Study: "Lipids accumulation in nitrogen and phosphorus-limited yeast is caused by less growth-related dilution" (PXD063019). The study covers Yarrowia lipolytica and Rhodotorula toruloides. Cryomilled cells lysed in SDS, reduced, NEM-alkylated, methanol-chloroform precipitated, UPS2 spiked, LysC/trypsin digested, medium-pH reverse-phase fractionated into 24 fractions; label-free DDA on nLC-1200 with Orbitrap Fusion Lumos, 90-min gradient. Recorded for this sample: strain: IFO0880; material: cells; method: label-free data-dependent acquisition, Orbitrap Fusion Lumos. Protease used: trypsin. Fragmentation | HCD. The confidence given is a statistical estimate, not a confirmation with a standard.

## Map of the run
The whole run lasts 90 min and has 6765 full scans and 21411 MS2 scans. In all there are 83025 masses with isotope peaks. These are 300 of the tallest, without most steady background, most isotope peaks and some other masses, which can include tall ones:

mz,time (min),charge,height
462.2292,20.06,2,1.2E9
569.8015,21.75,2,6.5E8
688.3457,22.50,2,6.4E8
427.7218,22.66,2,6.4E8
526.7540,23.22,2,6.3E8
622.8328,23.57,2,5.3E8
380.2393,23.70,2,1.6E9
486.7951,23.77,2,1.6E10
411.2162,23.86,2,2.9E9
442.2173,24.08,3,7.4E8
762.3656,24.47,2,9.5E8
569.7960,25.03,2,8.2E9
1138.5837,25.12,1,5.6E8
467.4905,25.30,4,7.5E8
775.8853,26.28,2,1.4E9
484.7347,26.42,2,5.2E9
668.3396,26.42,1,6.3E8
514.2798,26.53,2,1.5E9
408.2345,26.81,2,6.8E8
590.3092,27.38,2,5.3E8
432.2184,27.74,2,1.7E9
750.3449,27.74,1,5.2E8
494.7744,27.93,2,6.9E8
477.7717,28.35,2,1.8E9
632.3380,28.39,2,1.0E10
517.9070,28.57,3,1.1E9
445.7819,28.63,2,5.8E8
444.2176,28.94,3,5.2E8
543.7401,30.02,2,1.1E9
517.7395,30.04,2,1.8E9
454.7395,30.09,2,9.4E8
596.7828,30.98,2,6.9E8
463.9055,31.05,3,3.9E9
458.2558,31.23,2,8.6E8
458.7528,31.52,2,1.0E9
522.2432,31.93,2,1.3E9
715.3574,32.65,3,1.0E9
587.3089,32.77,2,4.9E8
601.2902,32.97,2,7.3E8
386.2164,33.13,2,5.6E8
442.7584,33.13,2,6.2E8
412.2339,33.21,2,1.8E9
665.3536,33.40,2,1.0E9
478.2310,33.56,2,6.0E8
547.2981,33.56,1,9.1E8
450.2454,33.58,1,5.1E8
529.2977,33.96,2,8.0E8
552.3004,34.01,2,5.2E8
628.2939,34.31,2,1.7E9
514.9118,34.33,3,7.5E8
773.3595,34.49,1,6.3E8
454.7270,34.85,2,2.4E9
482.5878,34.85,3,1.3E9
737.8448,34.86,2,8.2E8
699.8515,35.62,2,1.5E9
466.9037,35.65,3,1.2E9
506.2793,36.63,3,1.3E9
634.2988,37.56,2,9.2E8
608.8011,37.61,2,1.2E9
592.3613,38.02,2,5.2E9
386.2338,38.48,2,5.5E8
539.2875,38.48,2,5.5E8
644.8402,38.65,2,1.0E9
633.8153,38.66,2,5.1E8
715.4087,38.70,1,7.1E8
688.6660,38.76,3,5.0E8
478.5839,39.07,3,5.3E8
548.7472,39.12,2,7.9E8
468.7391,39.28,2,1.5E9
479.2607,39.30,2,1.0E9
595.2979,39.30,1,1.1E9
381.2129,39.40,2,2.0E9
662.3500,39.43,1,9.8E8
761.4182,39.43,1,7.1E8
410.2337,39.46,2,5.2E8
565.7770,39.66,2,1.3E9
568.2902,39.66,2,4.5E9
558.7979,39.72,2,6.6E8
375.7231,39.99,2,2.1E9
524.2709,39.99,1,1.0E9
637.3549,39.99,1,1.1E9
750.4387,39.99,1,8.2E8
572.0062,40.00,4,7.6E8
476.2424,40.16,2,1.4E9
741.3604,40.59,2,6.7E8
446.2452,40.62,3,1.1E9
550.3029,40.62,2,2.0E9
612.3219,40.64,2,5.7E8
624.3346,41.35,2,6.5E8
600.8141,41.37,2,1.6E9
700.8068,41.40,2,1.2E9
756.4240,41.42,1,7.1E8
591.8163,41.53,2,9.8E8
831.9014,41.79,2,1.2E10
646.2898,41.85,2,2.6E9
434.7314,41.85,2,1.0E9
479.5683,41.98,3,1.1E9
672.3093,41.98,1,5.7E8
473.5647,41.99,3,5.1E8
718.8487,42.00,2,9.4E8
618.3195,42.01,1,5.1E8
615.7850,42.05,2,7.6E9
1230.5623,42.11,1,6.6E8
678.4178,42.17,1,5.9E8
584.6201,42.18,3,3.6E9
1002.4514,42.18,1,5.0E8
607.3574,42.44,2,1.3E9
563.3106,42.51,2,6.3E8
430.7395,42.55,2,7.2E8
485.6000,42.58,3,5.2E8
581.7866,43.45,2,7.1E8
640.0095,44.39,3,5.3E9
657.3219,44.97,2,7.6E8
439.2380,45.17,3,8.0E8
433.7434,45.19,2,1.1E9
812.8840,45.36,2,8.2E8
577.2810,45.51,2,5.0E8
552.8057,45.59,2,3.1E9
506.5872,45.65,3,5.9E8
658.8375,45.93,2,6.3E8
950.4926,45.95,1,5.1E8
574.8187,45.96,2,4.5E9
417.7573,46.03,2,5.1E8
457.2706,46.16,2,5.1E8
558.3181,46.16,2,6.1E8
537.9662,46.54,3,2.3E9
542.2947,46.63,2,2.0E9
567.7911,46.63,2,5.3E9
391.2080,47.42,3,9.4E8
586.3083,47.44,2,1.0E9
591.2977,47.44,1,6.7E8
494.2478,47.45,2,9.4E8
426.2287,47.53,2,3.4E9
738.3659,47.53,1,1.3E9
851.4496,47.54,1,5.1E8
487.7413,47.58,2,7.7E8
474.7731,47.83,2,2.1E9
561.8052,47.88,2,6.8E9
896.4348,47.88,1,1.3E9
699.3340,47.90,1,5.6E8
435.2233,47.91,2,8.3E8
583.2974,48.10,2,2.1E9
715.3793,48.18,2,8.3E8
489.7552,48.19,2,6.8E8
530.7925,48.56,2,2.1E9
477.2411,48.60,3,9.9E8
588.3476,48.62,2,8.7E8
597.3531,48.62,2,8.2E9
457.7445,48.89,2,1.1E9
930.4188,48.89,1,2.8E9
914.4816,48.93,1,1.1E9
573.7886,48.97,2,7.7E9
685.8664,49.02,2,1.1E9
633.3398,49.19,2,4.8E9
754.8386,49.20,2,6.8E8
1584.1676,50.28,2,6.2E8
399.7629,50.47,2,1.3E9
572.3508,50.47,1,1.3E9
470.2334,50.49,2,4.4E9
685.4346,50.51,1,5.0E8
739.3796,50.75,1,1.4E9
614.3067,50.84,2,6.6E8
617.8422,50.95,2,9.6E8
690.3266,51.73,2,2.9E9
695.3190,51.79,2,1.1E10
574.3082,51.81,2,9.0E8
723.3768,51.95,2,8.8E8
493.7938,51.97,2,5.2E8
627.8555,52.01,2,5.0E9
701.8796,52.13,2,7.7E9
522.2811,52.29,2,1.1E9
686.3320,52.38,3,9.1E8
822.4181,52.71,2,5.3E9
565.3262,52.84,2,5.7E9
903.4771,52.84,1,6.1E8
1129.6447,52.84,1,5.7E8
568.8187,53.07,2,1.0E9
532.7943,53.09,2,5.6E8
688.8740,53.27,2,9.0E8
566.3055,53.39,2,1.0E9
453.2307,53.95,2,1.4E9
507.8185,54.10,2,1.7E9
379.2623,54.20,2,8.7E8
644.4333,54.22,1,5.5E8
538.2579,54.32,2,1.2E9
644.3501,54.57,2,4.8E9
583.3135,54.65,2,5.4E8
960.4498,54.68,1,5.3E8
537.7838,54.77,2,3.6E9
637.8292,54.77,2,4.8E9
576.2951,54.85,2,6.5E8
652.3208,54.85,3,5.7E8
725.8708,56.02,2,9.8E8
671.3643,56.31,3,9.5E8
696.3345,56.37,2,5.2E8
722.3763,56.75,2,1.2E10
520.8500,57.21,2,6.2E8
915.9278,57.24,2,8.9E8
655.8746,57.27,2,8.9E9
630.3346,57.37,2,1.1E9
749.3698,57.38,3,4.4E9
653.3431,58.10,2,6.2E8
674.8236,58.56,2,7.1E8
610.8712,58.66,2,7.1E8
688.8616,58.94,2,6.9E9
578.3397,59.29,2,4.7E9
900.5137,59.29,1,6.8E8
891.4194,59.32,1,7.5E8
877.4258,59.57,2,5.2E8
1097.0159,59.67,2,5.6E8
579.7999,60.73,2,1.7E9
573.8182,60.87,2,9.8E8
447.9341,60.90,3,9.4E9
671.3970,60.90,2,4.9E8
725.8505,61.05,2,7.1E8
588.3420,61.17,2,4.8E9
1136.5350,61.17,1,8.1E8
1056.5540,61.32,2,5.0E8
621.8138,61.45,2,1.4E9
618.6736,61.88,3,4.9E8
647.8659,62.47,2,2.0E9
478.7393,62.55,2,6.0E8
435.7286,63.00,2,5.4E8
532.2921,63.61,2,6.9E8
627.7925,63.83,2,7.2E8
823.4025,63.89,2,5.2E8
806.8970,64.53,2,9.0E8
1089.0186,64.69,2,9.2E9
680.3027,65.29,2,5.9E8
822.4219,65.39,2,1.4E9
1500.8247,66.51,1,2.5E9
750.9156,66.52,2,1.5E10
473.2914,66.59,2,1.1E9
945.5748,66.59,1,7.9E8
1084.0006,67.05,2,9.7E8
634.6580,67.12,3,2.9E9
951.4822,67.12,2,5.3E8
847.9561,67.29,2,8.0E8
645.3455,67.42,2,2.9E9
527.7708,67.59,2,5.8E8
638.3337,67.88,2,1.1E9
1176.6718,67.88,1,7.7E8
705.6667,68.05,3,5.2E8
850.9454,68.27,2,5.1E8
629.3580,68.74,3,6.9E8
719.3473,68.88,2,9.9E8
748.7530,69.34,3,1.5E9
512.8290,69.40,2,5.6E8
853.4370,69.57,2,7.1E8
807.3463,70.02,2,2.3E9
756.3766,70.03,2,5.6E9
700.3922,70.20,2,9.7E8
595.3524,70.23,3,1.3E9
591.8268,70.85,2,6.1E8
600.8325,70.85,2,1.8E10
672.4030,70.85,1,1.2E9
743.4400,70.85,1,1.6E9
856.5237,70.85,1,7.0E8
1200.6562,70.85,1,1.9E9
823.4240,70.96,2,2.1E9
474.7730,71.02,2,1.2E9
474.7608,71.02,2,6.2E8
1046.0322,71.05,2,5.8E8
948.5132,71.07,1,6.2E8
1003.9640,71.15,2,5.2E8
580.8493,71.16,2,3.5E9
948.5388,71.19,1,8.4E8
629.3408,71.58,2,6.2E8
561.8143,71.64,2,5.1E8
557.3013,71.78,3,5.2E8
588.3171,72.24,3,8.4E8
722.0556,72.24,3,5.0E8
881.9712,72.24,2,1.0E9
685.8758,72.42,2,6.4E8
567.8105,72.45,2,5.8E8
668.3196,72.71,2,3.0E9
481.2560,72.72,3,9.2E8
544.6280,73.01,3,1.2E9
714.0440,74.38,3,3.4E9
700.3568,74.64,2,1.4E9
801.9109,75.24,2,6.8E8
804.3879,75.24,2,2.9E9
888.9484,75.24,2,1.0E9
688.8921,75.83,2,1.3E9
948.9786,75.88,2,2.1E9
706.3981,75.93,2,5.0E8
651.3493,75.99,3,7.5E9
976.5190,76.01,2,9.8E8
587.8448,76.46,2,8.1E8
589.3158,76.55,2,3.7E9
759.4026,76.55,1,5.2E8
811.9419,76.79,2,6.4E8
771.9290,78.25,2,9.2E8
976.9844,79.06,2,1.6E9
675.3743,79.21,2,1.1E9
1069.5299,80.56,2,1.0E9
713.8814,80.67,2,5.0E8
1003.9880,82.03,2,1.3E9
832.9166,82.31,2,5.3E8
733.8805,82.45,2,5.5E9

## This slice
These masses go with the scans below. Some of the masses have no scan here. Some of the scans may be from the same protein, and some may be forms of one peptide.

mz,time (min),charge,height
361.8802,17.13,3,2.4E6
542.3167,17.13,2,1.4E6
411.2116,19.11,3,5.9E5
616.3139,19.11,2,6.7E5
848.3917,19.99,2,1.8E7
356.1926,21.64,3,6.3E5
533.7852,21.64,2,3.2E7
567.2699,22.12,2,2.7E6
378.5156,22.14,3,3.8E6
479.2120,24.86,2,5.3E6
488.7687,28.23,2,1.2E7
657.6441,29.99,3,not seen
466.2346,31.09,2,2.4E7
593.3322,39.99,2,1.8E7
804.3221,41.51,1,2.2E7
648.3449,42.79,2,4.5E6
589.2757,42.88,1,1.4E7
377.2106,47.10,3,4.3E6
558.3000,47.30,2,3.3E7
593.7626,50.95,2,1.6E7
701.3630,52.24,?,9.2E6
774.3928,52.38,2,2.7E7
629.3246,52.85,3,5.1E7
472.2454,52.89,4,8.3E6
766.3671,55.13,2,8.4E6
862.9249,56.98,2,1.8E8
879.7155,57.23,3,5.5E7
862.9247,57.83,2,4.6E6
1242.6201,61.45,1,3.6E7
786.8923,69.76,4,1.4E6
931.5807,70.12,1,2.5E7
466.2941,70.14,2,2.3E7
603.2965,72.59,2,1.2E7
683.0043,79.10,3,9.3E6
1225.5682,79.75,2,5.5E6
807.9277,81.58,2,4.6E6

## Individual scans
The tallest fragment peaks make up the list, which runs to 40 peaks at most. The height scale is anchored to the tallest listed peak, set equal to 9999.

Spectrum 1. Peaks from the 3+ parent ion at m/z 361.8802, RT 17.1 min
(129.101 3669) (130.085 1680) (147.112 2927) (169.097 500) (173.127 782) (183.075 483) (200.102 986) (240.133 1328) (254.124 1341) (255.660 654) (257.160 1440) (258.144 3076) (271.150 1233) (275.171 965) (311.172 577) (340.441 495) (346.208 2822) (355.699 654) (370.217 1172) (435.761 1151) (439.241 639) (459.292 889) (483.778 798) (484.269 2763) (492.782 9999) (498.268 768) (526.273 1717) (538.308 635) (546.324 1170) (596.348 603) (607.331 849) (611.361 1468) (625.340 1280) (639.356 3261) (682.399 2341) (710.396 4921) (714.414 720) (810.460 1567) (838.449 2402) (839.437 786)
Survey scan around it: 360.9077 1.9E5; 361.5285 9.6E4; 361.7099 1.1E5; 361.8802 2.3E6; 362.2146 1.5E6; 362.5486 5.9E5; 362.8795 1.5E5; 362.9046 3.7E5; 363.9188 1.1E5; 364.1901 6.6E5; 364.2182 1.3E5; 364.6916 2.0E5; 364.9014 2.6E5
Plausible peptides:
  VNRPASLAQK (99%)
Identified fragments: y_9^2+ at 492.782 | y_1-H2O at 129.101 | y_2-NH3 at 258.144 | y_1 at 147.112 | y_3 at 346.208 | y_9-NH3^2+ at 484.269 | y_1-NH3 at 130.085 | y_2-H2O at 257.160 | b_6 at 625.340 | internal-NR at 271.150 | b_3 at 370.217 | y_5 at 546.324 | y_8^2+ at 435.761 | internal-AQ at 200.102 | y_2 at 275.171 | y_4 at 459.292 | b_6-H2O at 607.331 | y_9-H2O^2+ at 483.778 | y_7 at 714.414 | internal-NRPA at 439.241 | b_5 at 538.308 | internal-PA at 169.097

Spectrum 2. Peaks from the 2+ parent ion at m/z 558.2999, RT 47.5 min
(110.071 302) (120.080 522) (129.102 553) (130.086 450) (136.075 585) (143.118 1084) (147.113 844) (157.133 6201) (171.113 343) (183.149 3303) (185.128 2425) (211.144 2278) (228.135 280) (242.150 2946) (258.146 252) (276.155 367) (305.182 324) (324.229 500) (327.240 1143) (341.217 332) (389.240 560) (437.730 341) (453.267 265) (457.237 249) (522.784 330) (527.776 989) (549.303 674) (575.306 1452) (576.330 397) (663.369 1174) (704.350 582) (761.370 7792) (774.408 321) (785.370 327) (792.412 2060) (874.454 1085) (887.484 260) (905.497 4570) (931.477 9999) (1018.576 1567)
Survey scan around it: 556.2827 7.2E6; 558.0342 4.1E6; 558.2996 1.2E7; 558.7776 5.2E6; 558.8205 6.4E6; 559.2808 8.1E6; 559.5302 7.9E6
Plausible peptides:
  ALGLGEGELEK (99%)
Identified fragments: y_9 at 931.477 | y_7 at 761.370 | a_2 at 157.133 | b_3 at 242.150 | b_2 at 185.128 | y_5 at 575.306 | y_8 at 874.454 | internal-LG-CO at 143.118 | y_1 at 147.113 | prec-H2O^2+ at 549.303 | y_6 at 704.350 | y_3 at 389.240 | y_1-H2O at 129.102 | y_1-NH3 at 130.086 | y_2 at 276.155 | internal-LG at 171.113 | y_8^2+ at 437.730 | internal-LGLG at 341.217 | y_10^2+ at 522.784 | internal-GLG at 228.135 | y_2-H2O at 258.146 | y_9-H2O^2+ at 457.237

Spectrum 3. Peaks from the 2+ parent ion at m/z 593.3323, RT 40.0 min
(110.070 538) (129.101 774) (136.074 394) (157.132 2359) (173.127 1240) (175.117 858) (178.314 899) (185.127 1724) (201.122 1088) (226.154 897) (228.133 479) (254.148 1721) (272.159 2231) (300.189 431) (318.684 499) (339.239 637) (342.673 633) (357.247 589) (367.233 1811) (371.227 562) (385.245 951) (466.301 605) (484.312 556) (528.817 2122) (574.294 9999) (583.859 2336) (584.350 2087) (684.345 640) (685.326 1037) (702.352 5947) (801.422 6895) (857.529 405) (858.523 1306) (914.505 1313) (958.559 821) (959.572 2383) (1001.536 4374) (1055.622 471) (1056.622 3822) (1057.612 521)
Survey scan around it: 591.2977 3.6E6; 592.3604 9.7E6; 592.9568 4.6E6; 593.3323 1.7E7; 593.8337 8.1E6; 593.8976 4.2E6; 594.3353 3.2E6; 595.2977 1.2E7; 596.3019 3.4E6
Plausible peptides:
  ALSIVQPSSQR (99%)
Identified fragments: y_5 at 574.294 | y_7 at 801.422 | y_6 at 702.352 | y_9 at 1001.536 | a_2 at 157.132 | b_3 at 272.159 | b_4-H2O at 367.233 | b_2 at 185.127 | b_3-H2O at 254.148 | y_8 at 914.505 | internal-LS-CO at 173.127 | internal-LS at 201.122 | y_6-NH3 at 685.326 | b_4 at 385.245 | y_1 at 175.117 | y_6-H2O at 684.345 | y_6-H2O^2+ at 342.673 | b_5-H2O at 466.301 | a_4 at 357.247 | b_5 at 484.312 | internal-VQ at 228.133 | internal-SIV at 300.189

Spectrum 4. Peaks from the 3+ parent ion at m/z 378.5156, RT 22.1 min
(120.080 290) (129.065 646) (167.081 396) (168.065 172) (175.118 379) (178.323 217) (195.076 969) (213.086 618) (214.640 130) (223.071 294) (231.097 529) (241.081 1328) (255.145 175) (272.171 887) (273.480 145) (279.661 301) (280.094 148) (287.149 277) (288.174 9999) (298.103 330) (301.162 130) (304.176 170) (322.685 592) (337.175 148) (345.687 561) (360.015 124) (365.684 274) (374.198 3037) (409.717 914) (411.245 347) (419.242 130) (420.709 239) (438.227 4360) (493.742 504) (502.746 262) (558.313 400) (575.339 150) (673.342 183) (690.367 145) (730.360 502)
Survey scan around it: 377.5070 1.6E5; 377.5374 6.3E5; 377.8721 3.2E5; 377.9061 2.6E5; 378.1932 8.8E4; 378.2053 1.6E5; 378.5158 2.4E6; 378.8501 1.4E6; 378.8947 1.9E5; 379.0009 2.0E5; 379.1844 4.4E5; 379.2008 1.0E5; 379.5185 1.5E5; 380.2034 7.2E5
Plausible peptides:
  EEGAGDFRPR (99%)
Identified fragments: y_4^2+ at 288.174 | y_8^2+ at 438.227 | y_6^2+ at 374.198 | b_2-H2O at 241.081 | y_7^2+ at 409.717 | y_2 at 272.171 | internal-GA at 129.065 | y_5^2+ at 345.687 | a_2 at 231.097 | y_9-H2O^2+ at 493.742 | y_6-NH3 at 730.360 | y_4-NH3 at 558.313 | y_1 at 175.118 | y_3-NH3 at 411.245 | b_3-H2O at 298.103 | y_4-NH3^2+ at 279.661 | F immonium at 120.080 | y_6-NH3^2+ at 365.684 | y_9^2+ at 502.746 | y_5-NH3 at 673.342 | y_2-NH3 at 255.145 | internal-FR at 304.176 | y_4 at 575.339 | y_5-NH3^2+ at 337.175 | y_7^3+ at 273.480 | y_5 at 690.367 | y_3^2+ at 214.640

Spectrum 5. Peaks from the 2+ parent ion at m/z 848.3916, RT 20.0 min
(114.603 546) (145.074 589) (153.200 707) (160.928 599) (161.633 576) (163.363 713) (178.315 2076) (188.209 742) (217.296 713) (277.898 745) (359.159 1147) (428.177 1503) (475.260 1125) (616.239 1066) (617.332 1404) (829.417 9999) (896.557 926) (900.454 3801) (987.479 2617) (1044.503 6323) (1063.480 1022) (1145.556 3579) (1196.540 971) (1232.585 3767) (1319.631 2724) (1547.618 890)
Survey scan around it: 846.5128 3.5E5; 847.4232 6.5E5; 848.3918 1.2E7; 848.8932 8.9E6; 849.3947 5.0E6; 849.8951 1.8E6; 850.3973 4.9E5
Plausible peptides:
  TSSTSSTGSAPDAAGGSVR (99%)
Identified fragments: y_9 at 829.417 | y_12 at 1044.503 | y_10 at 900.454 | y_14 at 1232.585 | y_13 at 1145.556 | y_15 at 1319.631 | y_11 at 987.479 | y_7 at 617.332 | b_4-H2O at 359.159 | y_5 at 475.260

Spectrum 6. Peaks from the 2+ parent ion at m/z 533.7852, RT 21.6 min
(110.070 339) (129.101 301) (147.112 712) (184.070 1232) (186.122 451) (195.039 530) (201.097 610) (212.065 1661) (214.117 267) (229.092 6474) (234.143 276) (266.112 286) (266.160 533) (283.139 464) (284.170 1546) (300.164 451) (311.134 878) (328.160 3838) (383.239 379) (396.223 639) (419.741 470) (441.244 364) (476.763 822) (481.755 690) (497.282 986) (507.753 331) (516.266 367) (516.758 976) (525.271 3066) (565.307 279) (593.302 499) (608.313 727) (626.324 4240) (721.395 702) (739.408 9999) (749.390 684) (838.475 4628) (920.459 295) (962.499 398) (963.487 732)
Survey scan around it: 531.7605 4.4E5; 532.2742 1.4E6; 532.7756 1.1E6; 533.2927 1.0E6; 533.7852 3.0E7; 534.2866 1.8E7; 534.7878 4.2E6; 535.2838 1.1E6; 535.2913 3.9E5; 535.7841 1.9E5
Plausible peptides:
  NNVIENVHK (99%)
Identified fragments: y_6 at 739.408 | b_2 at 229.092 | y_7 at 838.475 | y_5 at 626.324 | b_3 at 328.160 | prec-NH3^2+ at 525.271 | b_2-NH3 at 212.065 | y_2 at 284.170 | y_4 at 497.282 | b_3-NH3 at 311.134 | y_8^2+ at 476.763 | y_5-H2O at 608.313 | y_1 at 147.112 | y_6-H2O at 721.395 | a_2 at 201.097 | y_2-H2O at 266.160 | y_7^2+ at 419.741 | internal-NV-CO at 186.122 | a_3 at 300.164 | y_3 at 383.239 | b_4 at 441.244 | H immonium at 110.070 | y_1-H2O at 129.101 | b_8 at 920.459 | internal-NV at 214.117

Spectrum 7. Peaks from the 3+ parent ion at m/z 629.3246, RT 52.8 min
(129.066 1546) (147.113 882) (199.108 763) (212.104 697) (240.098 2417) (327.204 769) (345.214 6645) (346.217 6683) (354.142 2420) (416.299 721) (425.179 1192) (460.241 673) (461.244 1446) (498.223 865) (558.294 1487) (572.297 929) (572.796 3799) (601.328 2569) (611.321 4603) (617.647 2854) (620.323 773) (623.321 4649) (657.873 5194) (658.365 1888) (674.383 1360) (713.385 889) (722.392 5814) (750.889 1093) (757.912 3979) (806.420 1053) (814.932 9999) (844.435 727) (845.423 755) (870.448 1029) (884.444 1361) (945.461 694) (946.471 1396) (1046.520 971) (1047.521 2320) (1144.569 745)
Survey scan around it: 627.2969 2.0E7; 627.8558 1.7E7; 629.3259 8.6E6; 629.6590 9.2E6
Plausible peptides:
  EQNAELERELEELRK (99%)
Identified fragments: y_13^2+ at 814.932 | y_11^2+ at 722.392 | y_10^2+ at 657.873 | prec-H2O^3+ at 623.321 | y_12^2+ at 757.912 | y_9^2+ at 601.328 | b_3-H2O at 354.142 | b_2-H2O at 240.098 | y_5 at 674.383 | b_4-H2O at 425.179 | y_13-NH3^2+ at 806.420 | y_11-H2O^2+ at 713.385 | y_1 at 147.113 | y_3 at 416.299

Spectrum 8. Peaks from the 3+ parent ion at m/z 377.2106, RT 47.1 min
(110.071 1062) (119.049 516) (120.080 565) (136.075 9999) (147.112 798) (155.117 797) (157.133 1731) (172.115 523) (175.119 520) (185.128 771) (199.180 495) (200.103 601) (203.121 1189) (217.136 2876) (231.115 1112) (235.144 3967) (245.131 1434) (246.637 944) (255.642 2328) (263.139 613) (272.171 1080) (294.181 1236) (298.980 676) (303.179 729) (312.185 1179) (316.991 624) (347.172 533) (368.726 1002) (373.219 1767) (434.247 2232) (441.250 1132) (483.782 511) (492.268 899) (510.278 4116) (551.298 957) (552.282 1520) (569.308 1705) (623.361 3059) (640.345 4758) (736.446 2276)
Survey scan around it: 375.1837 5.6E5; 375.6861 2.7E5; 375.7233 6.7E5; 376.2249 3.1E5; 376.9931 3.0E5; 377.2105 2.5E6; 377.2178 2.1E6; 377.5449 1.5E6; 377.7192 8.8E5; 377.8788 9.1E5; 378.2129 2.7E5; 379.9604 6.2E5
Plausible peptides:
  YVMLIHTPR (99%)
Identified fragments: Y immonium at 136.075 | y_4 at 510.278 | a_2 at 235.144 | y_5 at 623.361 | y_4^2+ at 255.642 | y_6 at 736.446 | y_7^2+ at 434.247 | y_3 at 373.219 | b_2-H2O at 245.131 | internal-VM-CO at 203.121 | y_5^2+ at 312.185 | internal-VM at 231.115 | y_2 at 272.171 | H immonium at 110.071 | y_6^2+ at 368.726 | y_4-H2O^2+ at 246.637 | y_4-H2O at 492.268 | y_5-H2O^2+ at 303.179 | b_2 at 263.139 | y_1 at 175.119 | y_8^2+ at 483.782

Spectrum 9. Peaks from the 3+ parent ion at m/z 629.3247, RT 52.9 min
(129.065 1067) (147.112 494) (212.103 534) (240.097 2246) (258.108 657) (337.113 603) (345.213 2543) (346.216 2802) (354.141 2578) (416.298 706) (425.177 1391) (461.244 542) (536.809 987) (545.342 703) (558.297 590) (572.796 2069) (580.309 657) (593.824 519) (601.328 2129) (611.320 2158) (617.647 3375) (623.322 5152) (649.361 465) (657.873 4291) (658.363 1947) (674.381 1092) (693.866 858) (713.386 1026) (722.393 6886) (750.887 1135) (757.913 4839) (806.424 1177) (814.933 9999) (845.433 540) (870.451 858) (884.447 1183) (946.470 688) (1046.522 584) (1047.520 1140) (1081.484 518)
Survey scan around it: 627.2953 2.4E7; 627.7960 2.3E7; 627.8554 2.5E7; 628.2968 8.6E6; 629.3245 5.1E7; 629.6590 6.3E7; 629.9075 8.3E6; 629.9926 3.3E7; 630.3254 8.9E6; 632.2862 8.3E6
Same precursor as scan 7 and at about the same time. Recurring here: scan 7's y_1, y_3, y_5, y_9^2+, y_10^2+, y_11^2+, y_12^2+ and y_13^2+.
Plausible peptides:
  EQNAELERELEELRK (99%)
Identified fragments: y_13^2+ at 814.933 | y_11^2+ at 722.393 | prec-H2O^3+ at 623.322 | y_12^2+ at 757.913 | y_10^2+ at 657.873 | b_3-H2O at 354.141 | b_2-H2O at 240.097 | y_9^2+ at 601.328 | b_4-H2O at 425.177 | y_13-NH3^2+ at 806.424 | y_5 at 674.381 | y_11-H2O^2+ at 713.386 | y_8^2+ at 536.809 | y_14-NH3^2+ at 870.451 | y_3 at 416.298 | y_4 at 545.342 | b_2 at 258.108 | b_9-H2O at 1081.484 | y_1 at 147.112 | y_10-NH3^2+ at 649.361

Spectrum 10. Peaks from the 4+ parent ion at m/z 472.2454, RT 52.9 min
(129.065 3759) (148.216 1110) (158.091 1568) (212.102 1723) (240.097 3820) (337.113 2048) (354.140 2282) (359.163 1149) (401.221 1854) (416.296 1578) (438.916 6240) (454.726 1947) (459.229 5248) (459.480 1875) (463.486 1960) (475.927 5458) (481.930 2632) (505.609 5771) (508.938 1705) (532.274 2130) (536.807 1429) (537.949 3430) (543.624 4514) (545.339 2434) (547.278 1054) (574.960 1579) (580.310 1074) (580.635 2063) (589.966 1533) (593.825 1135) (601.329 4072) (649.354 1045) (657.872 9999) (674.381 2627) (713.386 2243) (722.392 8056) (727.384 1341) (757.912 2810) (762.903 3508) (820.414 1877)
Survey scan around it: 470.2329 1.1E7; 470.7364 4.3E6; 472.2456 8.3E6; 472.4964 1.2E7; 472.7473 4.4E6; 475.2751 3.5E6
The same neutral mass as scan 9, in a different charge state and at about the same time. Recurring here: that scan's y_3, y_4, y_5, y_8^2+, y_9^2+, y_10^2+, y_11^2+ and y_12^2+.
Plausible peptides:
  EQNAELERELEELRK (99%)
Identified fragments: y_10^2+ at 657.872 | y_11^2+ at 722.392 | y_10^3+ at 438.916 | y_12^3+ at 505.609 | y_13^3+ at 543.624 | y_9^2+ at 601.329 | b_2-H2O at 240.097 | y_12^2+ at 757.912 | y_11^3+ at 481.930 | y_5 at 674.381 | y_4 at 545.339 | b_3-H2O at 354.140 | y_11-H2O^2+ at 713.386 | y_9^3+ at 401.221 | y_3 at 416.296 | y_8^2+ at 536.807 | y_10-NH3^2+ at 649.354

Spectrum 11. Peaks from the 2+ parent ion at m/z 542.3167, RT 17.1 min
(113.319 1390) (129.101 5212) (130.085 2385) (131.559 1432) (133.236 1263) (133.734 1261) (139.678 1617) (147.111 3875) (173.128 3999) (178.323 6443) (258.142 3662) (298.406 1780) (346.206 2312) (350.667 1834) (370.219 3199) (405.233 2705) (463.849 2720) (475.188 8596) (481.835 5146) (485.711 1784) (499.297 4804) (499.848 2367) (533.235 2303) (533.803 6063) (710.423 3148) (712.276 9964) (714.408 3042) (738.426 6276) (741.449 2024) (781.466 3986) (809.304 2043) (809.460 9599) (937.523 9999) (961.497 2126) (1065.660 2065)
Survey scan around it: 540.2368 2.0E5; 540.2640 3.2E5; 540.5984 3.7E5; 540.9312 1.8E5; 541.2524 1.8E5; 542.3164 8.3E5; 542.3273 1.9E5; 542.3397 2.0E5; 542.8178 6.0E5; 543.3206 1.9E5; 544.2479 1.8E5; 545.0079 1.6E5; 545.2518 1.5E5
Same neutral mass as scan 1, in a different charge state and at about the same time. Recurring here: that scan's b_3, y_1, y_3 and y_7.
Plausible peptides:
  VNRPASLAQK (90%)
Identified fragments: b_9 at 937.523 | b_8 at 809.460 | b_7 at 738.426 | prec-NH3^2+ at 533.803 | y_1-H2O at 129.101 | a_8 at 781.466 | y_1 at 147.111 | y_2-NH3 at 258.142 | b_3 at 370.219 | a_7 at 710.423 | y_7 at 714.408 | b_8^2+ at 405.233 | y_1-NH3 at 130.085 | y_3 at 346.206

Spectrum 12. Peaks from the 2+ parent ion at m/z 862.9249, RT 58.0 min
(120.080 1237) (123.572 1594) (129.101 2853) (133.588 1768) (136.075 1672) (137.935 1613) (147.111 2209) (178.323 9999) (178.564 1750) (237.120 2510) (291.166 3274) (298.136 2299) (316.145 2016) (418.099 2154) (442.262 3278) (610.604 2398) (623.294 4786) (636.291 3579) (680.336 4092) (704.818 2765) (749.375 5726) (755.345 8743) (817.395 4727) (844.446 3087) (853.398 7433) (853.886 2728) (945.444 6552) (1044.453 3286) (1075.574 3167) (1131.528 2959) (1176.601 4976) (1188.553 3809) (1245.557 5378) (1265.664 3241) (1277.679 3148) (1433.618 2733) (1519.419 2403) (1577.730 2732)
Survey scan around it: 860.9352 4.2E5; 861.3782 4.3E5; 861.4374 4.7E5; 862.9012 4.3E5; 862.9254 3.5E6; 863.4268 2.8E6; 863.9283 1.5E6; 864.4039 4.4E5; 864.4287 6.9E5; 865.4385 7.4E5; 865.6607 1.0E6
Plausible peptides:
  GFDQTTNVILSGSTER (90%)
Identified fragments: y_7 at 749.375 | b_11 at 1176.601 | y_6 at 636.291 | y_10 at 1075.574 | y_12 at 1277.679 | y_8-H2O at 844.446 | F immonium at 120.080

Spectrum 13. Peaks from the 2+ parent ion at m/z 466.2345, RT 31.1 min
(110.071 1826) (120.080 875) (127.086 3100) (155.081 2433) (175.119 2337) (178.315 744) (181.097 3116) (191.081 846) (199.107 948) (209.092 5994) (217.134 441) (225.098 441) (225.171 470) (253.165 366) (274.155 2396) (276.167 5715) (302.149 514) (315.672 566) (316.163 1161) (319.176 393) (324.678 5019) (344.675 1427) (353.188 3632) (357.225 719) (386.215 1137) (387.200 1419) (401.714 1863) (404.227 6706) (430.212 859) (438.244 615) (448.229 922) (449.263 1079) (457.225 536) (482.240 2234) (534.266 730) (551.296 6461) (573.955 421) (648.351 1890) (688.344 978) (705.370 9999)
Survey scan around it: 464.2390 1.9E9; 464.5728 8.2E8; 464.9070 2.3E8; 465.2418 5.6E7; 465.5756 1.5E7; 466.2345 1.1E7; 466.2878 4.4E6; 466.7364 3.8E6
Plausible peptides:
  EPGPFQTR (99%)
Identified fragments: y_6 at 705.370 | y_3 at 404.227 | y_4 at 551.296 | b_2-H2O at 209.092 | y_2 at 276.167 | y_5^2+ at 324.678 | y_6^2+ at 353.188 | internal-PG-CO at 127.086 | internal-PG at 155.081 | y_1 at 175.119 | y_5 at 648.351 | y_7^2+ at 401.714 | y_6-NH3^2+ at 344.675 | y_3-NH3 at 387.200 | y_5-NH3^2+ at 316.163 | y_3-H2O at 386.215 | y_6-NH3 at 688.344 | a_2 at 199.107 | F immonium at 120.080 | internal-GPFQ at 430.212 | y_4-NH3 at 534.266 | y_5-H2O^2+ at 315.672 | internal-GPF at 302.149

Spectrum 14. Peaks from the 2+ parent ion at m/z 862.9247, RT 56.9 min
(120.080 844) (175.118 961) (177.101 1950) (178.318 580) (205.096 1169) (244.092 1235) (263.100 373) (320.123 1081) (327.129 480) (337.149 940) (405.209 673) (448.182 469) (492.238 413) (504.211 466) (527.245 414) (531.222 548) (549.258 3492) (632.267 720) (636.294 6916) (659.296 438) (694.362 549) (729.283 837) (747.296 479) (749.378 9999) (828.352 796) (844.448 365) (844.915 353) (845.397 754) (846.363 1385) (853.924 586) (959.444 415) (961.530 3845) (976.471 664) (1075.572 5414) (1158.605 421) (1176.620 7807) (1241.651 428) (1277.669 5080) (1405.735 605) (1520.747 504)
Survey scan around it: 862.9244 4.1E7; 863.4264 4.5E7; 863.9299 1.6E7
Same precursor as scan 12. Recurring here: that scan's y_6, y_7, y_10 and y_12.
Plausible peptides:
  GFDQTTNVILSGSTER (99%)
Identified fragments: y_7 at 749.378 | y_11 at 1176.620 | y_6 at 636.294 | y_10 at 1075.572 | y_12 at 1277.669 | y_9 at 961.530 | y_5 at 549.258 | a_2 at 177.101 | b_8-NH3 at 846.363 | internal-DQ at 244.092 | b_2 at 205.096 | b_3 at 320.123 | y_1 at 175.118 | F immonium at 120.080 | b_6-H2O at 632.267 | y_3 at 405.209 | b_9 at 976.471 | y_13 at 1405.735 | prec-H2O^2+ at 853.924 | y_13-H2O^2+ at 694.362 | b_5-H2O at 531.222 | y_14 at 1520.747 | b_7-NH3 at 747.296 | b_4 at 448.182 | y_11-H2O at 1158.605 | b_9-NH3 at 959.444 | y_4 at 492.238 | internal-FD at 263.100 | y_8-H2O at 844.448

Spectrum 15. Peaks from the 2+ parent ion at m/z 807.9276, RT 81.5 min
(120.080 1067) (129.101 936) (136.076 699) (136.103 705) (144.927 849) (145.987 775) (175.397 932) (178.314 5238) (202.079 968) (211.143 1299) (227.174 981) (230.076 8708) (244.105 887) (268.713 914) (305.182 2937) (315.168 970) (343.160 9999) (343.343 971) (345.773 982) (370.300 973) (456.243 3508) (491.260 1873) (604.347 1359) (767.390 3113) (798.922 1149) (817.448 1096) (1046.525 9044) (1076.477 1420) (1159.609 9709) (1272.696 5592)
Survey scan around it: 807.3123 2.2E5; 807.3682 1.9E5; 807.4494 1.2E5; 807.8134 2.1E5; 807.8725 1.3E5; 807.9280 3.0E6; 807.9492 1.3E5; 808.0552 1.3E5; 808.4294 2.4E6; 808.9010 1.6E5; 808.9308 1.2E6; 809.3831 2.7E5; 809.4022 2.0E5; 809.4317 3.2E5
Plausible peptides:
  DNLLINDNVLWASK (99%)
Identified fragments: b_3 at 343.160 | y_10 at 1159.609 | y_9 at 1046.525 | b_2 at 230.076 | y_11 at 1272.696 | b_4 at 456.243 | y_3 at 305.182 | y_4 at 491.260 | y_5 at 604.347 | prec-H2O^2+ at 798.922 | y_7 at 817.448 | internal-LL at 227.174 | a_3 at 315.168 | a_2 at 202.079 | y_1-H2O at 129.101

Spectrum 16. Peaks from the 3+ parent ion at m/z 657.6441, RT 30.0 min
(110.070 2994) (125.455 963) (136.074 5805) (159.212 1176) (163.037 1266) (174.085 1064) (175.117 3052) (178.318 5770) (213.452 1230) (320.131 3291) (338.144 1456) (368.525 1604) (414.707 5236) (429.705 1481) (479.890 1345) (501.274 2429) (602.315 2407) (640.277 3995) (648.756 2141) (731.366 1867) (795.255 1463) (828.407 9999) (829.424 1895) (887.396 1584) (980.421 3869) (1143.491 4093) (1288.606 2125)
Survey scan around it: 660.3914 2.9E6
Plausible peptides:
  QVHASPTDSGYPETPASAR (90%)
Identified fragments: y_8 at 828.407 | Y immonium at 136.074 | y_8^2+ at 414.707 | b_11 at 1143.491 | b_10 at 980.421 | y_1 at 175.117 | H immonium at 110.070 | y_5 at 501.274 | y_6 at 602.315 | y_7 at 731.366

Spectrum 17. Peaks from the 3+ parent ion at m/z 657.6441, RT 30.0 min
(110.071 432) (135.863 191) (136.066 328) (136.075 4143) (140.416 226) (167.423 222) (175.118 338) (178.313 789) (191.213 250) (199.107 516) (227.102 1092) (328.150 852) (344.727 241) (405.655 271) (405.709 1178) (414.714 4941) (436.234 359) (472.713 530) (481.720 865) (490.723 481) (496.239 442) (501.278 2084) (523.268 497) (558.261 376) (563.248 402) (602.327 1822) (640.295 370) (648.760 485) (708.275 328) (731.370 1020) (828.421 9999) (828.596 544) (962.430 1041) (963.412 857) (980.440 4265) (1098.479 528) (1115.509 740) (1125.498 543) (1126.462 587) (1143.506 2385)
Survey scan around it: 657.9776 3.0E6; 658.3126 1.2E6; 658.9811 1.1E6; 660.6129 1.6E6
Same precursor as scan 16 and at about the same time. Recurring here: that scan's b_10, b_11, y_1, y_5, y_6, y_7, y_8 and y_8^2+.
Plausible peptides:
  QVHASPTDSGYPETPASAR (90%)
Identified fragments: y_8 at 828.421 | y_8^2+ at 414.714 | b_10 at 980.440 | Y immonium at 136.075 | b_11 at 1143.506 | y_5 at 501.278 | y_6 at 602.327 | y_8-H2O^2+ at 405.709 | internal-PE at 227.102 | b_10-H2O at 962.430 | y_7 at 731.370 | b_10-H2O^2+ at 481.720 | b_10-NH3 at 963.412 | internal-PET at 328.150 | a_11 at 1115.509 | b_11-NH3 at 1126.462 | b_11-H2O at 1125.498 | internal-PT at 199.107 | b_5 at 523.268 | b_10^2+ at 490.723 | y_9^2+ at 496.239 | H immonium at 110.071 | b_11-H2O^2+ at 563.248 | b_4 at 436.234 | y_1 at 175.118

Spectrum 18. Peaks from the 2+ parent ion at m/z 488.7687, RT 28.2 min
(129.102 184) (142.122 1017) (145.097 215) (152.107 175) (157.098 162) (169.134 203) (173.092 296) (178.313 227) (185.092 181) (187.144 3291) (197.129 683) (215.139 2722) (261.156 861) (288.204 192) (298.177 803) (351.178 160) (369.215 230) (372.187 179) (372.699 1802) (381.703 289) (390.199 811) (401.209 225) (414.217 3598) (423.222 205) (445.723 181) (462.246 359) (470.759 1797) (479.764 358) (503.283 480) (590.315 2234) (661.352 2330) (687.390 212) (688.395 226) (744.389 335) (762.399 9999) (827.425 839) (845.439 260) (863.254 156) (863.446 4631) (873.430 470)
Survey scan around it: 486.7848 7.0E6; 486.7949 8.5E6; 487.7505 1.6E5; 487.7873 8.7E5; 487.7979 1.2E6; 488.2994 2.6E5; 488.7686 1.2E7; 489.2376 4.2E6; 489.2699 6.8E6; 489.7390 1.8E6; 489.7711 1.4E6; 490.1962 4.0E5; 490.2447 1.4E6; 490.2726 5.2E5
Plausible peptides:
  ITTASIEGGK (99%)
Identified fragments: y_8 at 762.399 | y_9 at 863.446 | a_2 at 187.144 | b_2 at 215.139 | y_7 at 661.352 | y_6 at 590.315 | y_8-H2O^2+ at 372.699 | y_3 at 261.156 | y_4 at 390.199 | b_3-H2O at 298.177 | b_2-H2O at 197.129 | y_5 at 503.283 | prec-H2O^2+ at 479.764 | y_8-H2O at 744.389 | internal-TA at 173.092 | y_8^2+ at 381.703 | y_9-H2O at 845.439 | b_4-H2O at 369.215 | internal-TA-CO at 145.097 | y_9-H2O^2+ at 423.222 | y_1-H2O at 129.102 | y_4-H2O at 372.187

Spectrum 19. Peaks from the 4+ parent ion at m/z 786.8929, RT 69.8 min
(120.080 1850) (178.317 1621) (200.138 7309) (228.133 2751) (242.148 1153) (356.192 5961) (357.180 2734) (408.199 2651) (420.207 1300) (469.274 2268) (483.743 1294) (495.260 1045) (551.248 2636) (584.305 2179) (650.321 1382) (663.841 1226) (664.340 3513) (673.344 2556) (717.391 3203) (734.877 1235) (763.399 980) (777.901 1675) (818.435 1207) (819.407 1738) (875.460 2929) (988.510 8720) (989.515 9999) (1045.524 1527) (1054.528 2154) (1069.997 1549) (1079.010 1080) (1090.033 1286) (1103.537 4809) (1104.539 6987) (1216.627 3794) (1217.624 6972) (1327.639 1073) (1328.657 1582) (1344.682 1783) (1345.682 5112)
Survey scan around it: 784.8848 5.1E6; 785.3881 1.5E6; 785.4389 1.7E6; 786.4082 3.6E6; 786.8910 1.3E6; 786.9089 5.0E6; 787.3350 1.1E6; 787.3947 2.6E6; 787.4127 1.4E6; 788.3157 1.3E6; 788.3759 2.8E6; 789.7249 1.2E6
Plausible peptides:
  GGHGVPISNFANAQYYHEITIGTPPQTFK (90%)
Identified fragments: y_17-H2O^2+ at 988.510 | y_6 at 717.391 | y_8 at 875.460 | b_5 at 408.199 | y_18^2+ at 1054.528 | F immonium at 120.080 | b_9 at 819.407 | b_20-H2O^2+ at 1069.997 | y_18-H2O^2+ at 1045.524 | b_10^2+ at 483.743 | y_19^2+ at 1090.033 | y_7 at 818.435 | b_20^2+ at 1079.010

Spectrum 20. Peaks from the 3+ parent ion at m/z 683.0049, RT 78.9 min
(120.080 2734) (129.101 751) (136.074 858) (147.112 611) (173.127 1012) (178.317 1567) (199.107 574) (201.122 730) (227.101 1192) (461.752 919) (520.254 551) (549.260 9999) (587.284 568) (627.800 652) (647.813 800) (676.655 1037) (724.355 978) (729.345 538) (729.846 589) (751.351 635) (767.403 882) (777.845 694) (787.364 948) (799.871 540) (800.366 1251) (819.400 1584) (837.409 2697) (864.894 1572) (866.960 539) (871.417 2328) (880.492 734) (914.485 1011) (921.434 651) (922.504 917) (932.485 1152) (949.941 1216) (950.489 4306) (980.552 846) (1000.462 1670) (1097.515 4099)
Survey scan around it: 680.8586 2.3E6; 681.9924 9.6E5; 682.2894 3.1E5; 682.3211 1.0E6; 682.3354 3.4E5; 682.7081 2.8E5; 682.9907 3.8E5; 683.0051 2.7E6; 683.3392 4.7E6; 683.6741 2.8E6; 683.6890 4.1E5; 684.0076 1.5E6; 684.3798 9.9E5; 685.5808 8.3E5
Plausible peptides:
  EGTIHLEGIPEFDDLYAK (90%)
Identified fragments: y_9^2+ at 549.260 | b_9 at 950.489 | y_9 at 1097.515 | F immonium at 120.080 | b_8 at 837.409 | y_7 at 871.417 | y_8 at 1000.462 | b_8-H2O at 819.400 | internal-PE at 227.101 | b_9-H2O at 932.485 | y_6 at 724.355 | a_9 at 922.504 | Y immonium at 136.074 | y_1-H2O at 129.101 | y_2-NH3 at 201.122 | y_1 at 147.112 | internal-PE-CO at 199.107 | b_5-H2O at 520.254

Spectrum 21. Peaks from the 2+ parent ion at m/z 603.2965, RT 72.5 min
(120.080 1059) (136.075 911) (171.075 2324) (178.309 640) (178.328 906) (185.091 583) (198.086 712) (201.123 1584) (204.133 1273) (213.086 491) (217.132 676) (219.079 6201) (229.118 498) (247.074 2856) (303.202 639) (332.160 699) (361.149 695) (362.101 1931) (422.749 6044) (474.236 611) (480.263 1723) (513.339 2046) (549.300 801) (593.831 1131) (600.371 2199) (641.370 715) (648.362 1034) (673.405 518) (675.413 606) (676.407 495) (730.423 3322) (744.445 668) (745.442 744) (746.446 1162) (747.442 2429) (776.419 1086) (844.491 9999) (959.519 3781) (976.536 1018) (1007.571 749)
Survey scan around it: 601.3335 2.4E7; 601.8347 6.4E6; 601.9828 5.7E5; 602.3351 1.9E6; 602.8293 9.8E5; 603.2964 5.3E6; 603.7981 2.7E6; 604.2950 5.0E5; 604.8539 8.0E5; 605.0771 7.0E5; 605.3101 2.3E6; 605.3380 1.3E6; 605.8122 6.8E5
Plausible peptides:
  DMDPFSPIVGK (99%)
Identified fragments: y_8 at 844.491 | a_2 at 219.079 | y_8^2+ at 422.749 | y_9 at 959.519 | b_2 at 247.074 | y_7 at 747.442 | y_6 at 600.371 | y_5 at 513.339 | b_3 at 362.101 | y_9^2+ at 480.263 | y_2 at 204.133 | F immonium at 120.080 | internal-PFS at 332.160 | y_3 at 303.202 | internal-SP at 185.091 | internal-DP at 213.086

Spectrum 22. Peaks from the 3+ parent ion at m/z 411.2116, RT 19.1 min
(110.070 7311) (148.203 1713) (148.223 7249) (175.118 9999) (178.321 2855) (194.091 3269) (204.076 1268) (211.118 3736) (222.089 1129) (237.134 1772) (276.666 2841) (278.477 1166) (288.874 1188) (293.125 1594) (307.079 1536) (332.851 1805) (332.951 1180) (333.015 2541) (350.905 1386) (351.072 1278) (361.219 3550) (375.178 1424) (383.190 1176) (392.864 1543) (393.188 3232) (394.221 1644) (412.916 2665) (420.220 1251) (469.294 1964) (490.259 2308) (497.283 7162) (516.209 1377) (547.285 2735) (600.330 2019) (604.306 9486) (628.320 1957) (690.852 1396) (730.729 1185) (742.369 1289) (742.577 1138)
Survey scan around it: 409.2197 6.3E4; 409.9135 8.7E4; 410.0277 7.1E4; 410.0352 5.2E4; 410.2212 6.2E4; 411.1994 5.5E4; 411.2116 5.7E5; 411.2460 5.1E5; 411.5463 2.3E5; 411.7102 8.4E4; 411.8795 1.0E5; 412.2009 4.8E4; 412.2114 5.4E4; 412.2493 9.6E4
Plausible peptides:
  VRPSGMGGESVR (99%)
Identified fragments: y_1 at 175.118 | y_6 at 604.306 | b_5 at 497.283 | y_3 at 361.219 | y_5 at 547.285 | y_4 at 490.259 | a_6 at 600.330 | b_6 at 628.320 | b_8 at 742.369

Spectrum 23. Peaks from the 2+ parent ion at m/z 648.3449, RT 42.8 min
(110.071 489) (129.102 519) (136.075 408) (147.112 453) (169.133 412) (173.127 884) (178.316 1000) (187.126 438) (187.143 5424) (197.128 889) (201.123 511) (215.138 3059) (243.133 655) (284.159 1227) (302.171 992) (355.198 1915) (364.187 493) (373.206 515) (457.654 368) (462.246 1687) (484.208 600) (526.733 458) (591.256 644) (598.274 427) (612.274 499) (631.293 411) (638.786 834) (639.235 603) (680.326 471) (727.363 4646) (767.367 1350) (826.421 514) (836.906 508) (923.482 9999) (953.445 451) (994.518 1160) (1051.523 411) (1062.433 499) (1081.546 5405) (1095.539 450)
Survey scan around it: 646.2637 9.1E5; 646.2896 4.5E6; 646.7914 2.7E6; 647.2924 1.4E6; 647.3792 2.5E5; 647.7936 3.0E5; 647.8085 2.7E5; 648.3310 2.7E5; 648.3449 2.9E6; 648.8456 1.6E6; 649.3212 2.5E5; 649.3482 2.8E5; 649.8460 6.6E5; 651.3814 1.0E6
Plausible peptides:
  TLSAPVPAADEPK (99%)
Identified fragments: b_10 at 923.482 | a_2 at 187.143 | y_11 at 1081.546 | y_7 at 727.363 | b_2 at 215.138 | b_4-H2O at 355.198 | y_9^2+ at 462.246 | b_3-H2O at 284.159 | y_10 at 994.518 | b_3 at 302.171 | b_2-H2O at 197.128 | internal-LS-CO at 173.127 | y_1-H2O at 129.102 | b_4 at 373.206 | y_8 at 826.421 | internal-LS at 201.123 | y_7^2+ at 364.187 | y_1 at 147.112

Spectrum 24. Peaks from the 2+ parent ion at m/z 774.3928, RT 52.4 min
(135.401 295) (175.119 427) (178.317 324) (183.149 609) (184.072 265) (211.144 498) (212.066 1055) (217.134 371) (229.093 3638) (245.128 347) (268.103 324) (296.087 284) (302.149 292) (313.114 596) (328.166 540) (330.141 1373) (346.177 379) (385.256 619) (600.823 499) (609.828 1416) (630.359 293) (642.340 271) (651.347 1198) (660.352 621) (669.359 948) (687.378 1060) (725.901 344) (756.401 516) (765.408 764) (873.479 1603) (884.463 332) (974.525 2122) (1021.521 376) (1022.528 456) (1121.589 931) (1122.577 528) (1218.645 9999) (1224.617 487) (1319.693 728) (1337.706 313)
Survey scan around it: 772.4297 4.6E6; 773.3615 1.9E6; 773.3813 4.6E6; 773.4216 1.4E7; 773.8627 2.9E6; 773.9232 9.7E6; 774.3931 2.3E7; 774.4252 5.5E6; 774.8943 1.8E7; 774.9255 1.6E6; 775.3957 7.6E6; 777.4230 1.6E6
Plausible peptides:
  NNTPFTVSGSGTPLR (99%)
Identified fragments: y_12 at 1218.645 | b_2 at 229.093 | y_10 at 974.525 | y_9 at 873.479 | y_12^2+ at 609.828 | b_3 at 330.141 | y_13-H2O^2+ at 651.347 | y_7 at 687.378 | b_2-NH3 at 212.066 | y_11 at 1121.589 | y_13 at 1319.693 | y_13^2+ at 660.352 | y_3 at 385.256 | internal-PL-CO at 183.149 | b_3-NH3 at 313.114 | internal-TPF-H2O at 328.166 | y_8-H2O at 756.401 | y_12-H2O^2+ at 600.823 | internal-PL at 211.144 | y_1 at 175.119 | internal-TPF at 346.177 | internal-PF-CO at 217.134 | internal-PF at 245.128 | y_6 at 630.359 | a_3 at 302.149

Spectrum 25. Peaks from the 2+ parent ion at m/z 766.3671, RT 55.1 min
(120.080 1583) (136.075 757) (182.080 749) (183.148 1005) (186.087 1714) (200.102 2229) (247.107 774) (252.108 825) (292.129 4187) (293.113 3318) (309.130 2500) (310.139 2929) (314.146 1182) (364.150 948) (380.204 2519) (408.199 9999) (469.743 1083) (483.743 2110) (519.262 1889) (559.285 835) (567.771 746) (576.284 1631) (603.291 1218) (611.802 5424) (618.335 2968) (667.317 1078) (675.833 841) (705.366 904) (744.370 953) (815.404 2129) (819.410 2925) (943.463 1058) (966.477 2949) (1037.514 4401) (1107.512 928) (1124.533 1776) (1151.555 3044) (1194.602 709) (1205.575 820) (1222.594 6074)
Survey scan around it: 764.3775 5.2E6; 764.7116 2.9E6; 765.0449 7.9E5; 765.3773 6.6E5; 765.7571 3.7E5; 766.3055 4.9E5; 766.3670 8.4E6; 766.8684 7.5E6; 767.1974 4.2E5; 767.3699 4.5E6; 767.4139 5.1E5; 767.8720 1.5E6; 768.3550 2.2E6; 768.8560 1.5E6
Relative to scan 19, the neutral mass is about 1612.82 Da lighter. The peaks in common include scan 19's b_5, b_9 and b_10^2+.
Plausible peptides:
  GGHGVPISNFANAQY (99%)
Identified fragments: b_5 at 408.199 | b_13 at 1222.594 | b_13^2+ at 611.802 | b_11 at 1037.514 | y_2-H2O at 292.129 | y_2-NH3 at 293.113 | b_12 at 1151.555 | b_7 at 618.335 | b_10 at 966.477 | y_2 at 310.139 | b_9 at 819.410 | a_5 at 380.204 | b_4 at 309.130 | internal-AQ at 200.102 | b_10^2+ at 483.743 | b_11^2+ at 519.262 | y_10 at 1124.533 | internal-AN at 186.087 | b_12^2+ at 576.284 | F immonium at 120.080 | b_13-NH3^2+ at 603.291 | internal-NAQ at 314.146 | b_14-NH3^2+ at 667.317 | y_3-NH3 at 364.150 | y_10-NH3 at 1107.512 | b_8 at 705.366 | b_14^2+ at 675.833 | internal-PISNF at 559.285 | b_3 at 252.108 | b_13-NH3 at 1205.575 | Y immonium at 136.075 | y_1 at 182.080 | b_12-NH3^2+ at 567.771 | a_13 at 1194.602

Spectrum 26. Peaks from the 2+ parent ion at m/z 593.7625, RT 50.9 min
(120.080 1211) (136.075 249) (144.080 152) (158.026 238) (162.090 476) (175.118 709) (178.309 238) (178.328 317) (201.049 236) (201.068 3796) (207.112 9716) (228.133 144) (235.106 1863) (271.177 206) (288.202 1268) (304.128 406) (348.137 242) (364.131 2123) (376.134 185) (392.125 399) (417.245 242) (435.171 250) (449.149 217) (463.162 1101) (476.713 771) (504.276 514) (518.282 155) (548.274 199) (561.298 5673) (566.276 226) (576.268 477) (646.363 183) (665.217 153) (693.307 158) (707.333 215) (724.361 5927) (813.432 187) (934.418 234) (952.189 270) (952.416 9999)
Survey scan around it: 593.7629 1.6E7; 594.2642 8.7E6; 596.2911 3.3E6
Plausible peptides:
  SFC(nem)YGSEIR (99%)
Identified fragments: y_7 at 952.416 | a_2 at 207.112 | y_6 at 724.361 | y_5 at 561.298 | internal-C(nem)Y-CO at 364.131 | b_2 at 235.106 | y_2 at 288.202 | F immonium at 120.080 | b_3 at 463.162 | y_7^2+ at 476.713 | y_1 at 175.118 | y_4 at 504.276 | internal-C(nem)Y at 392.125 | a_3 at 435.171 | Y immonium at 136.075 | y_3 at 417.245 | internal-FC(nem)-CO at 348.137 | internal-C(nem)YG at 449.149 | y_6-NH3 at 707.333 | y_2-NH3 at 271.177 | internal-FC(nem) at 376.134

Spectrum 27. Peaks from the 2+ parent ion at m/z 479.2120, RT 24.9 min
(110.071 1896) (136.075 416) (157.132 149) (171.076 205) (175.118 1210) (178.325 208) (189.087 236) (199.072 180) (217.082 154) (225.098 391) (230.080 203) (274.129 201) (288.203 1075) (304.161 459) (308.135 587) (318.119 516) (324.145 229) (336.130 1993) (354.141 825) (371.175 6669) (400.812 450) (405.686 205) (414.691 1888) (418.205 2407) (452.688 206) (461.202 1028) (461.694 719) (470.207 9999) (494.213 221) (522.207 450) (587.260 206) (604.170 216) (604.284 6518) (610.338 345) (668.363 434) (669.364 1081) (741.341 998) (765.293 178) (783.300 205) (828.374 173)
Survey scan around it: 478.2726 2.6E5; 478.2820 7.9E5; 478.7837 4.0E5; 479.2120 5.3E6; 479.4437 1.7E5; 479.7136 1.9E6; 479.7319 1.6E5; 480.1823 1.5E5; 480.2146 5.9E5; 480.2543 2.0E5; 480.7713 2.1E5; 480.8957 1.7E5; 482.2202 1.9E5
Plausible peptides: none found

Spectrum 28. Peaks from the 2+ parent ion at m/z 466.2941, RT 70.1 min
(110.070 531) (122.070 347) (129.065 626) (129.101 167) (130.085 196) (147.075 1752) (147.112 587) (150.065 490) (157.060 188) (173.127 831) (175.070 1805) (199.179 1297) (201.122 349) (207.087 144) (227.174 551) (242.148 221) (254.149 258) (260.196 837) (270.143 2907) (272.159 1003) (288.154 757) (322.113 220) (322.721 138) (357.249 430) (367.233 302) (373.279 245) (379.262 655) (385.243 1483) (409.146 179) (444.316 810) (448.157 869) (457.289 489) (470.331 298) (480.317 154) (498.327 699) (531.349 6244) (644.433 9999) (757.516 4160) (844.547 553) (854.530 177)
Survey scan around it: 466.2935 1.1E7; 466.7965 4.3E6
Plausible peptides:
  SSIISALIK (99%)
Identified fragments: y_6 at 644.433 | y_5 at 531.349 | y_7 at 757.516 | b_3-H2O at 270.143 | b_2 at 175.070 | a_2 at 147.075 | internal-IISA at 385.243 | internal-II-CO at 199.179 | internal-ISA at 272.159 | y_2 at 260.196 | internal-SI-CO at 173.127 | y_4 at 444.316 | b_3 at 288.154 | y_7^2+ at 379.262 | y_1 at 147.112 | y_8 at 844.547 | internal-II at 227.174 | prec-H2O^2+ at 457.289 | internal-SI at 201.122 | internal-ISA-H2O at 254.149 | y_3 at 373.279 | y_1-NH3 at 130.085 | b_2-H2O at 157.060 | y_1-H2O at 129.101 | y_6^2+ at 322.721

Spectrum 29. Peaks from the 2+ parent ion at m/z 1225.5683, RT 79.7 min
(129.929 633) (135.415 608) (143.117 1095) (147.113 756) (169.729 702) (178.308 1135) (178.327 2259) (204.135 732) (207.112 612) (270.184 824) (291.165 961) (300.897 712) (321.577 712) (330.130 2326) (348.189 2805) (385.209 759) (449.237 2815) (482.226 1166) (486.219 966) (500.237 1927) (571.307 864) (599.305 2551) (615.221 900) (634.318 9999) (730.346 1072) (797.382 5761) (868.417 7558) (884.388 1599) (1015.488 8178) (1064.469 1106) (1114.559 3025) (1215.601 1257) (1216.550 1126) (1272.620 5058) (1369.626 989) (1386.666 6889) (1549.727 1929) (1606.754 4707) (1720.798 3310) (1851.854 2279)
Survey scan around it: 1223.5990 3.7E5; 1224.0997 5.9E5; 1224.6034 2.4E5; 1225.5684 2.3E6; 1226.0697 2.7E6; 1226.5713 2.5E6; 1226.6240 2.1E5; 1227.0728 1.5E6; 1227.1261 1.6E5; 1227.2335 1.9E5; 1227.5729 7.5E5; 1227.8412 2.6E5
Plausible peptides:
  GIVDDVMNGYNGTVFAYGQTGSGK (99%)
Identified fragments: y_7 at 634.318 | y_10 at 1015.488 | y_9 at 868.417 | y_14 at 1386.666 | y_8 at 797.382 | y_13 at 1272.620 | y_16 at 1606.754 | y_17 at 1720.798 | y_11 at 1114.559 | y_5 at 449.237 | y_4 at 348.189 | b_6 at 599.305 | internal-VDD at 330.130 | y_18 at 1851.854 | y_15 at 1549.727 | b_5 at 500.237 | b_9-NH3 at 884.388 | y_12 at 1215.601 | b_5-H2O at 482.226 | b_10 at 1064.469 | a_2 at 143.117 | b_7 at 730.346 | y_3 at 291.165 | a_6 at 571.307 | b_3 at 270.184 | b_4 at 385.209 | y_1 at 147.113 | y_2 at 204.135

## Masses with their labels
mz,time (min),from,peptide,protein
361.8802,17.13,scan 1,VNRPASLAQK,Protein OS-9 homolog (A0A0K3C794)
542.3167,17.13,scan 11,VNRPASLAQK,Protein OS-9 homolog (A0A0K3C794)
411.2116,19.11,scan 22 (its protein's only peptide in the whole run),VRPSGMGGESVR,MMM1 (rests on one peptide)
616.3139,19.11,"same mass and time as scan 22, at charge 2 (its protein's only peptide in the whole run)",VRPSGMGGESVR,MMM1 (rests on one peptide)
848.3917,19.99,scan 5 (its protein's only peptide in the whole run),TSSTSSTGSAPDAAGGSVR,BY PROTMAP: gi|472588354|gb|EMS25826.1| chromatin SPT2 family protein [Rhodosporidium toruloides NP11] gi|647396145|emb|CDR38168.1| RHTO0S03e04962g1_1 [Rhodosporidium toruloides] (A0A0K3C7K9) (rests on one peptide)
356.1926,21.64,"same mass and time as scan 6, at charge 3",NNVIENVHK,Mannosyl-oligosaccharide glucosidase (A0A0K3CJP7)
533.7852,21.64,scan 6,NNVIENVHK,Mannosyl-oligosaccharide glucosidase (A0A0K3CJP7)
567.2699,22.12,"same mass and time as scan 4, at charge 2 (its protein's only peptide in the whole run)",EEGAGDFRPR,BY PROTMAP: gi|472588454|gb|EMS25926.1| 40S ribosomal protein s10 [Rhodosporidium toruloides NP11] gi|647396246|emb|CDR38270.1| RHTO0S03e07228g1_1 [Rhodosporidium toruloides] (A0A0K3C7U8) (rests on one peptide)
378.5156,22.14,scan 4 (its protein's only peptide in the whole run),EEGAGDFRPR,BY PROTMAP: gi|472588454|gb|EMS25926.1| 40S ribosomal protein s10 [Rhodosporidium toruloides NP11] gi|647396246|emb|CDR38270.1| RHTO0S03e07228g1_1 [Rhodosporidium toruloides] (A0A0K3C7U8) (rests on one peptide)
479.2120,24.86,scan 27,no label,-
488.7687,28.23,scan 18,ITTASIEGGK,Kinesin-like protein (A0A0K3C9B0)
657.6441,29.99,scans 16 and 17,QVHASPTDSGYPETPASAR,FGENESH: predicted gene_2.372 protein (A0A0K3C9N0)
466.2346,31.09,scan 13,EPGPFQTR,Mannosyl-oligosaccharide glucosidase (A0A0K3CJP7)
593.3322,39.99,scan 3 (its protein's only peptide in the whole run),ALSIVQPSSQR,RHTO0S02e10418g1_1 (A0A061ANZ6) (rests on one peptide)
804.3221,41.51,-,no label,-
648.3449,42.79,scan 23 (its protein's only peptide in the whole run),TLSAPVPAADEPK,Uncharacterized protein (A0A0K3C4S4) (rests on one peptide)
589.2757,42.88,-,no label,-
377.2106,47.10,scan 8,YVMLIHTPR,Protein OS-9 homolog (A0A0K3C794)
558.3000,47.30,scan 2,ALGLGEGELEK,Kinesin-like protein (A0A0K3C9B0)
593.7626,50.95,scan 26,SFC(nem)YGSEIR,Protein OS-9 homolog (A0A0K3C794)
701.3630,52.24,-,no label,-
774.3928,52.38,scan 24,NNTPFTVSGSGTPLR,GDP-L-fucose synthase (A0A0K3CQT2)
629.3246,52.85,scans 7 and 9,EQNAELERELEELRK,Kinesin-like protein (A0A0K3C9B0)
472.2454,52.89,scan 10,EQNAELERELEELRK,Kinesin-like protein (A0A0K3C9B0)
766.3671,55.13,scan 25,GGHGVPISNFANAQY,Aspartyl proteinase (A0A2T0A1H4)
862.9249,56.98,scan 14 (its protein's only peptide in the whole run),GFDQTTNVILSGSTER,LSM8 (rests on one peptide)
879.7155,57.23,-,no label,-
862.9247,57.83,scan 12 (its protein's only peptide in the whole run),GFDQTTNVILSGSTER,LSM8 (rests on one peptide)
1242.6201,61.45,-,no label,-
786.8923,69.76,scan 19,GGHGVPISNFANAQYYHEITIGTPPQTFK,Aspartyl proteinase (A0A2T0A1H4)
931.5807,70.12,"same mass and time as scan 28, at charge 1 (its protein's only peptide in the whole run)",SSIISALIK,Mitochondrial Rho GTPase 1 (A0A511KNR1) (rests on one peptide)
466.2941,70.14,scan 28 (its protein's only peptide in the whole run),SSIISALIK,Mitochondrial Rho GTPase 1 (A0A511KNR1) (rests on one peptide)
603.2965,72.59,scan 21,DMDPFSPIVGK,FGENESH: predicted gene_2.372 protein (A0A0K3C9N0)
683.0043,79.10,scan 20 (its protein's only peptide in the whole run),EGTIHLEGIPEFDDLYAK,BY PROTMAP: gi|647401067|emb|CDR47029.1| RHTO0S13e04896g1_1 [Rhodosporidium toruloides] (A0A0K3CRE2) (rests on one peptide)
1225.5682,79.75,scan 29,GIVDDVMNGYNGTVFAYGQTGSGK,Kinesin-like protein (A0A0K3C9B0)
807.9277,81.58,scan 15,DNLLINDNVLWASK,GDP-L-fucose synthase (A0A0K3CQT2)

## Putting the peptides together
- Scans 1, 8, 11 and 26: 3 peptides of Protein OS-9 homolog (FGENESH: predicted gene_1.559, A0A0K3C794). These scans cover residues 172-180, 295-303 and 1231-1240 of its 1448 residues.
- Scans 2, 7, 9, 10, 18 and 29: 4 peptides of Kinesin-like protein (FGENESH: predicted gene_3.616, A0A0K3C9B0). These scans cover residues 77-100, 396-406, 537-551 and 744-753 of its 951 residues.
- Scans 6 and 13: 2 peptides of Mannosyl-oligosaccharide glucosidase (FGENESH: predicted gene_11.256, A0A0K3CJP7). These scans cover residues 742-749 and 759-767 of its 808 residues.
- Scans 15 and 24: 2 peptides of GDP-L-fucose synthase (FGENESH: predicted gene_10.264, A0A0K3CQT2). These scans cover residues 94-107 and 206-220 of its 333 residues.
- Scans 16, 17 and 21: 2 peptides of FGENESH: predicted gene_2.372 protein (FGENESH: predicted gene_2.372, A0A0K3C9N0). These scans cover residues 225-235 and 1059-1077 of its 1687 residues.
- Scans 19 and 25: 2 peptides of Aspartyl proteinase (AAT19DRAFT_9950, A0A2T0A1H4). These scans cover residues 89-117 of its 413 residues.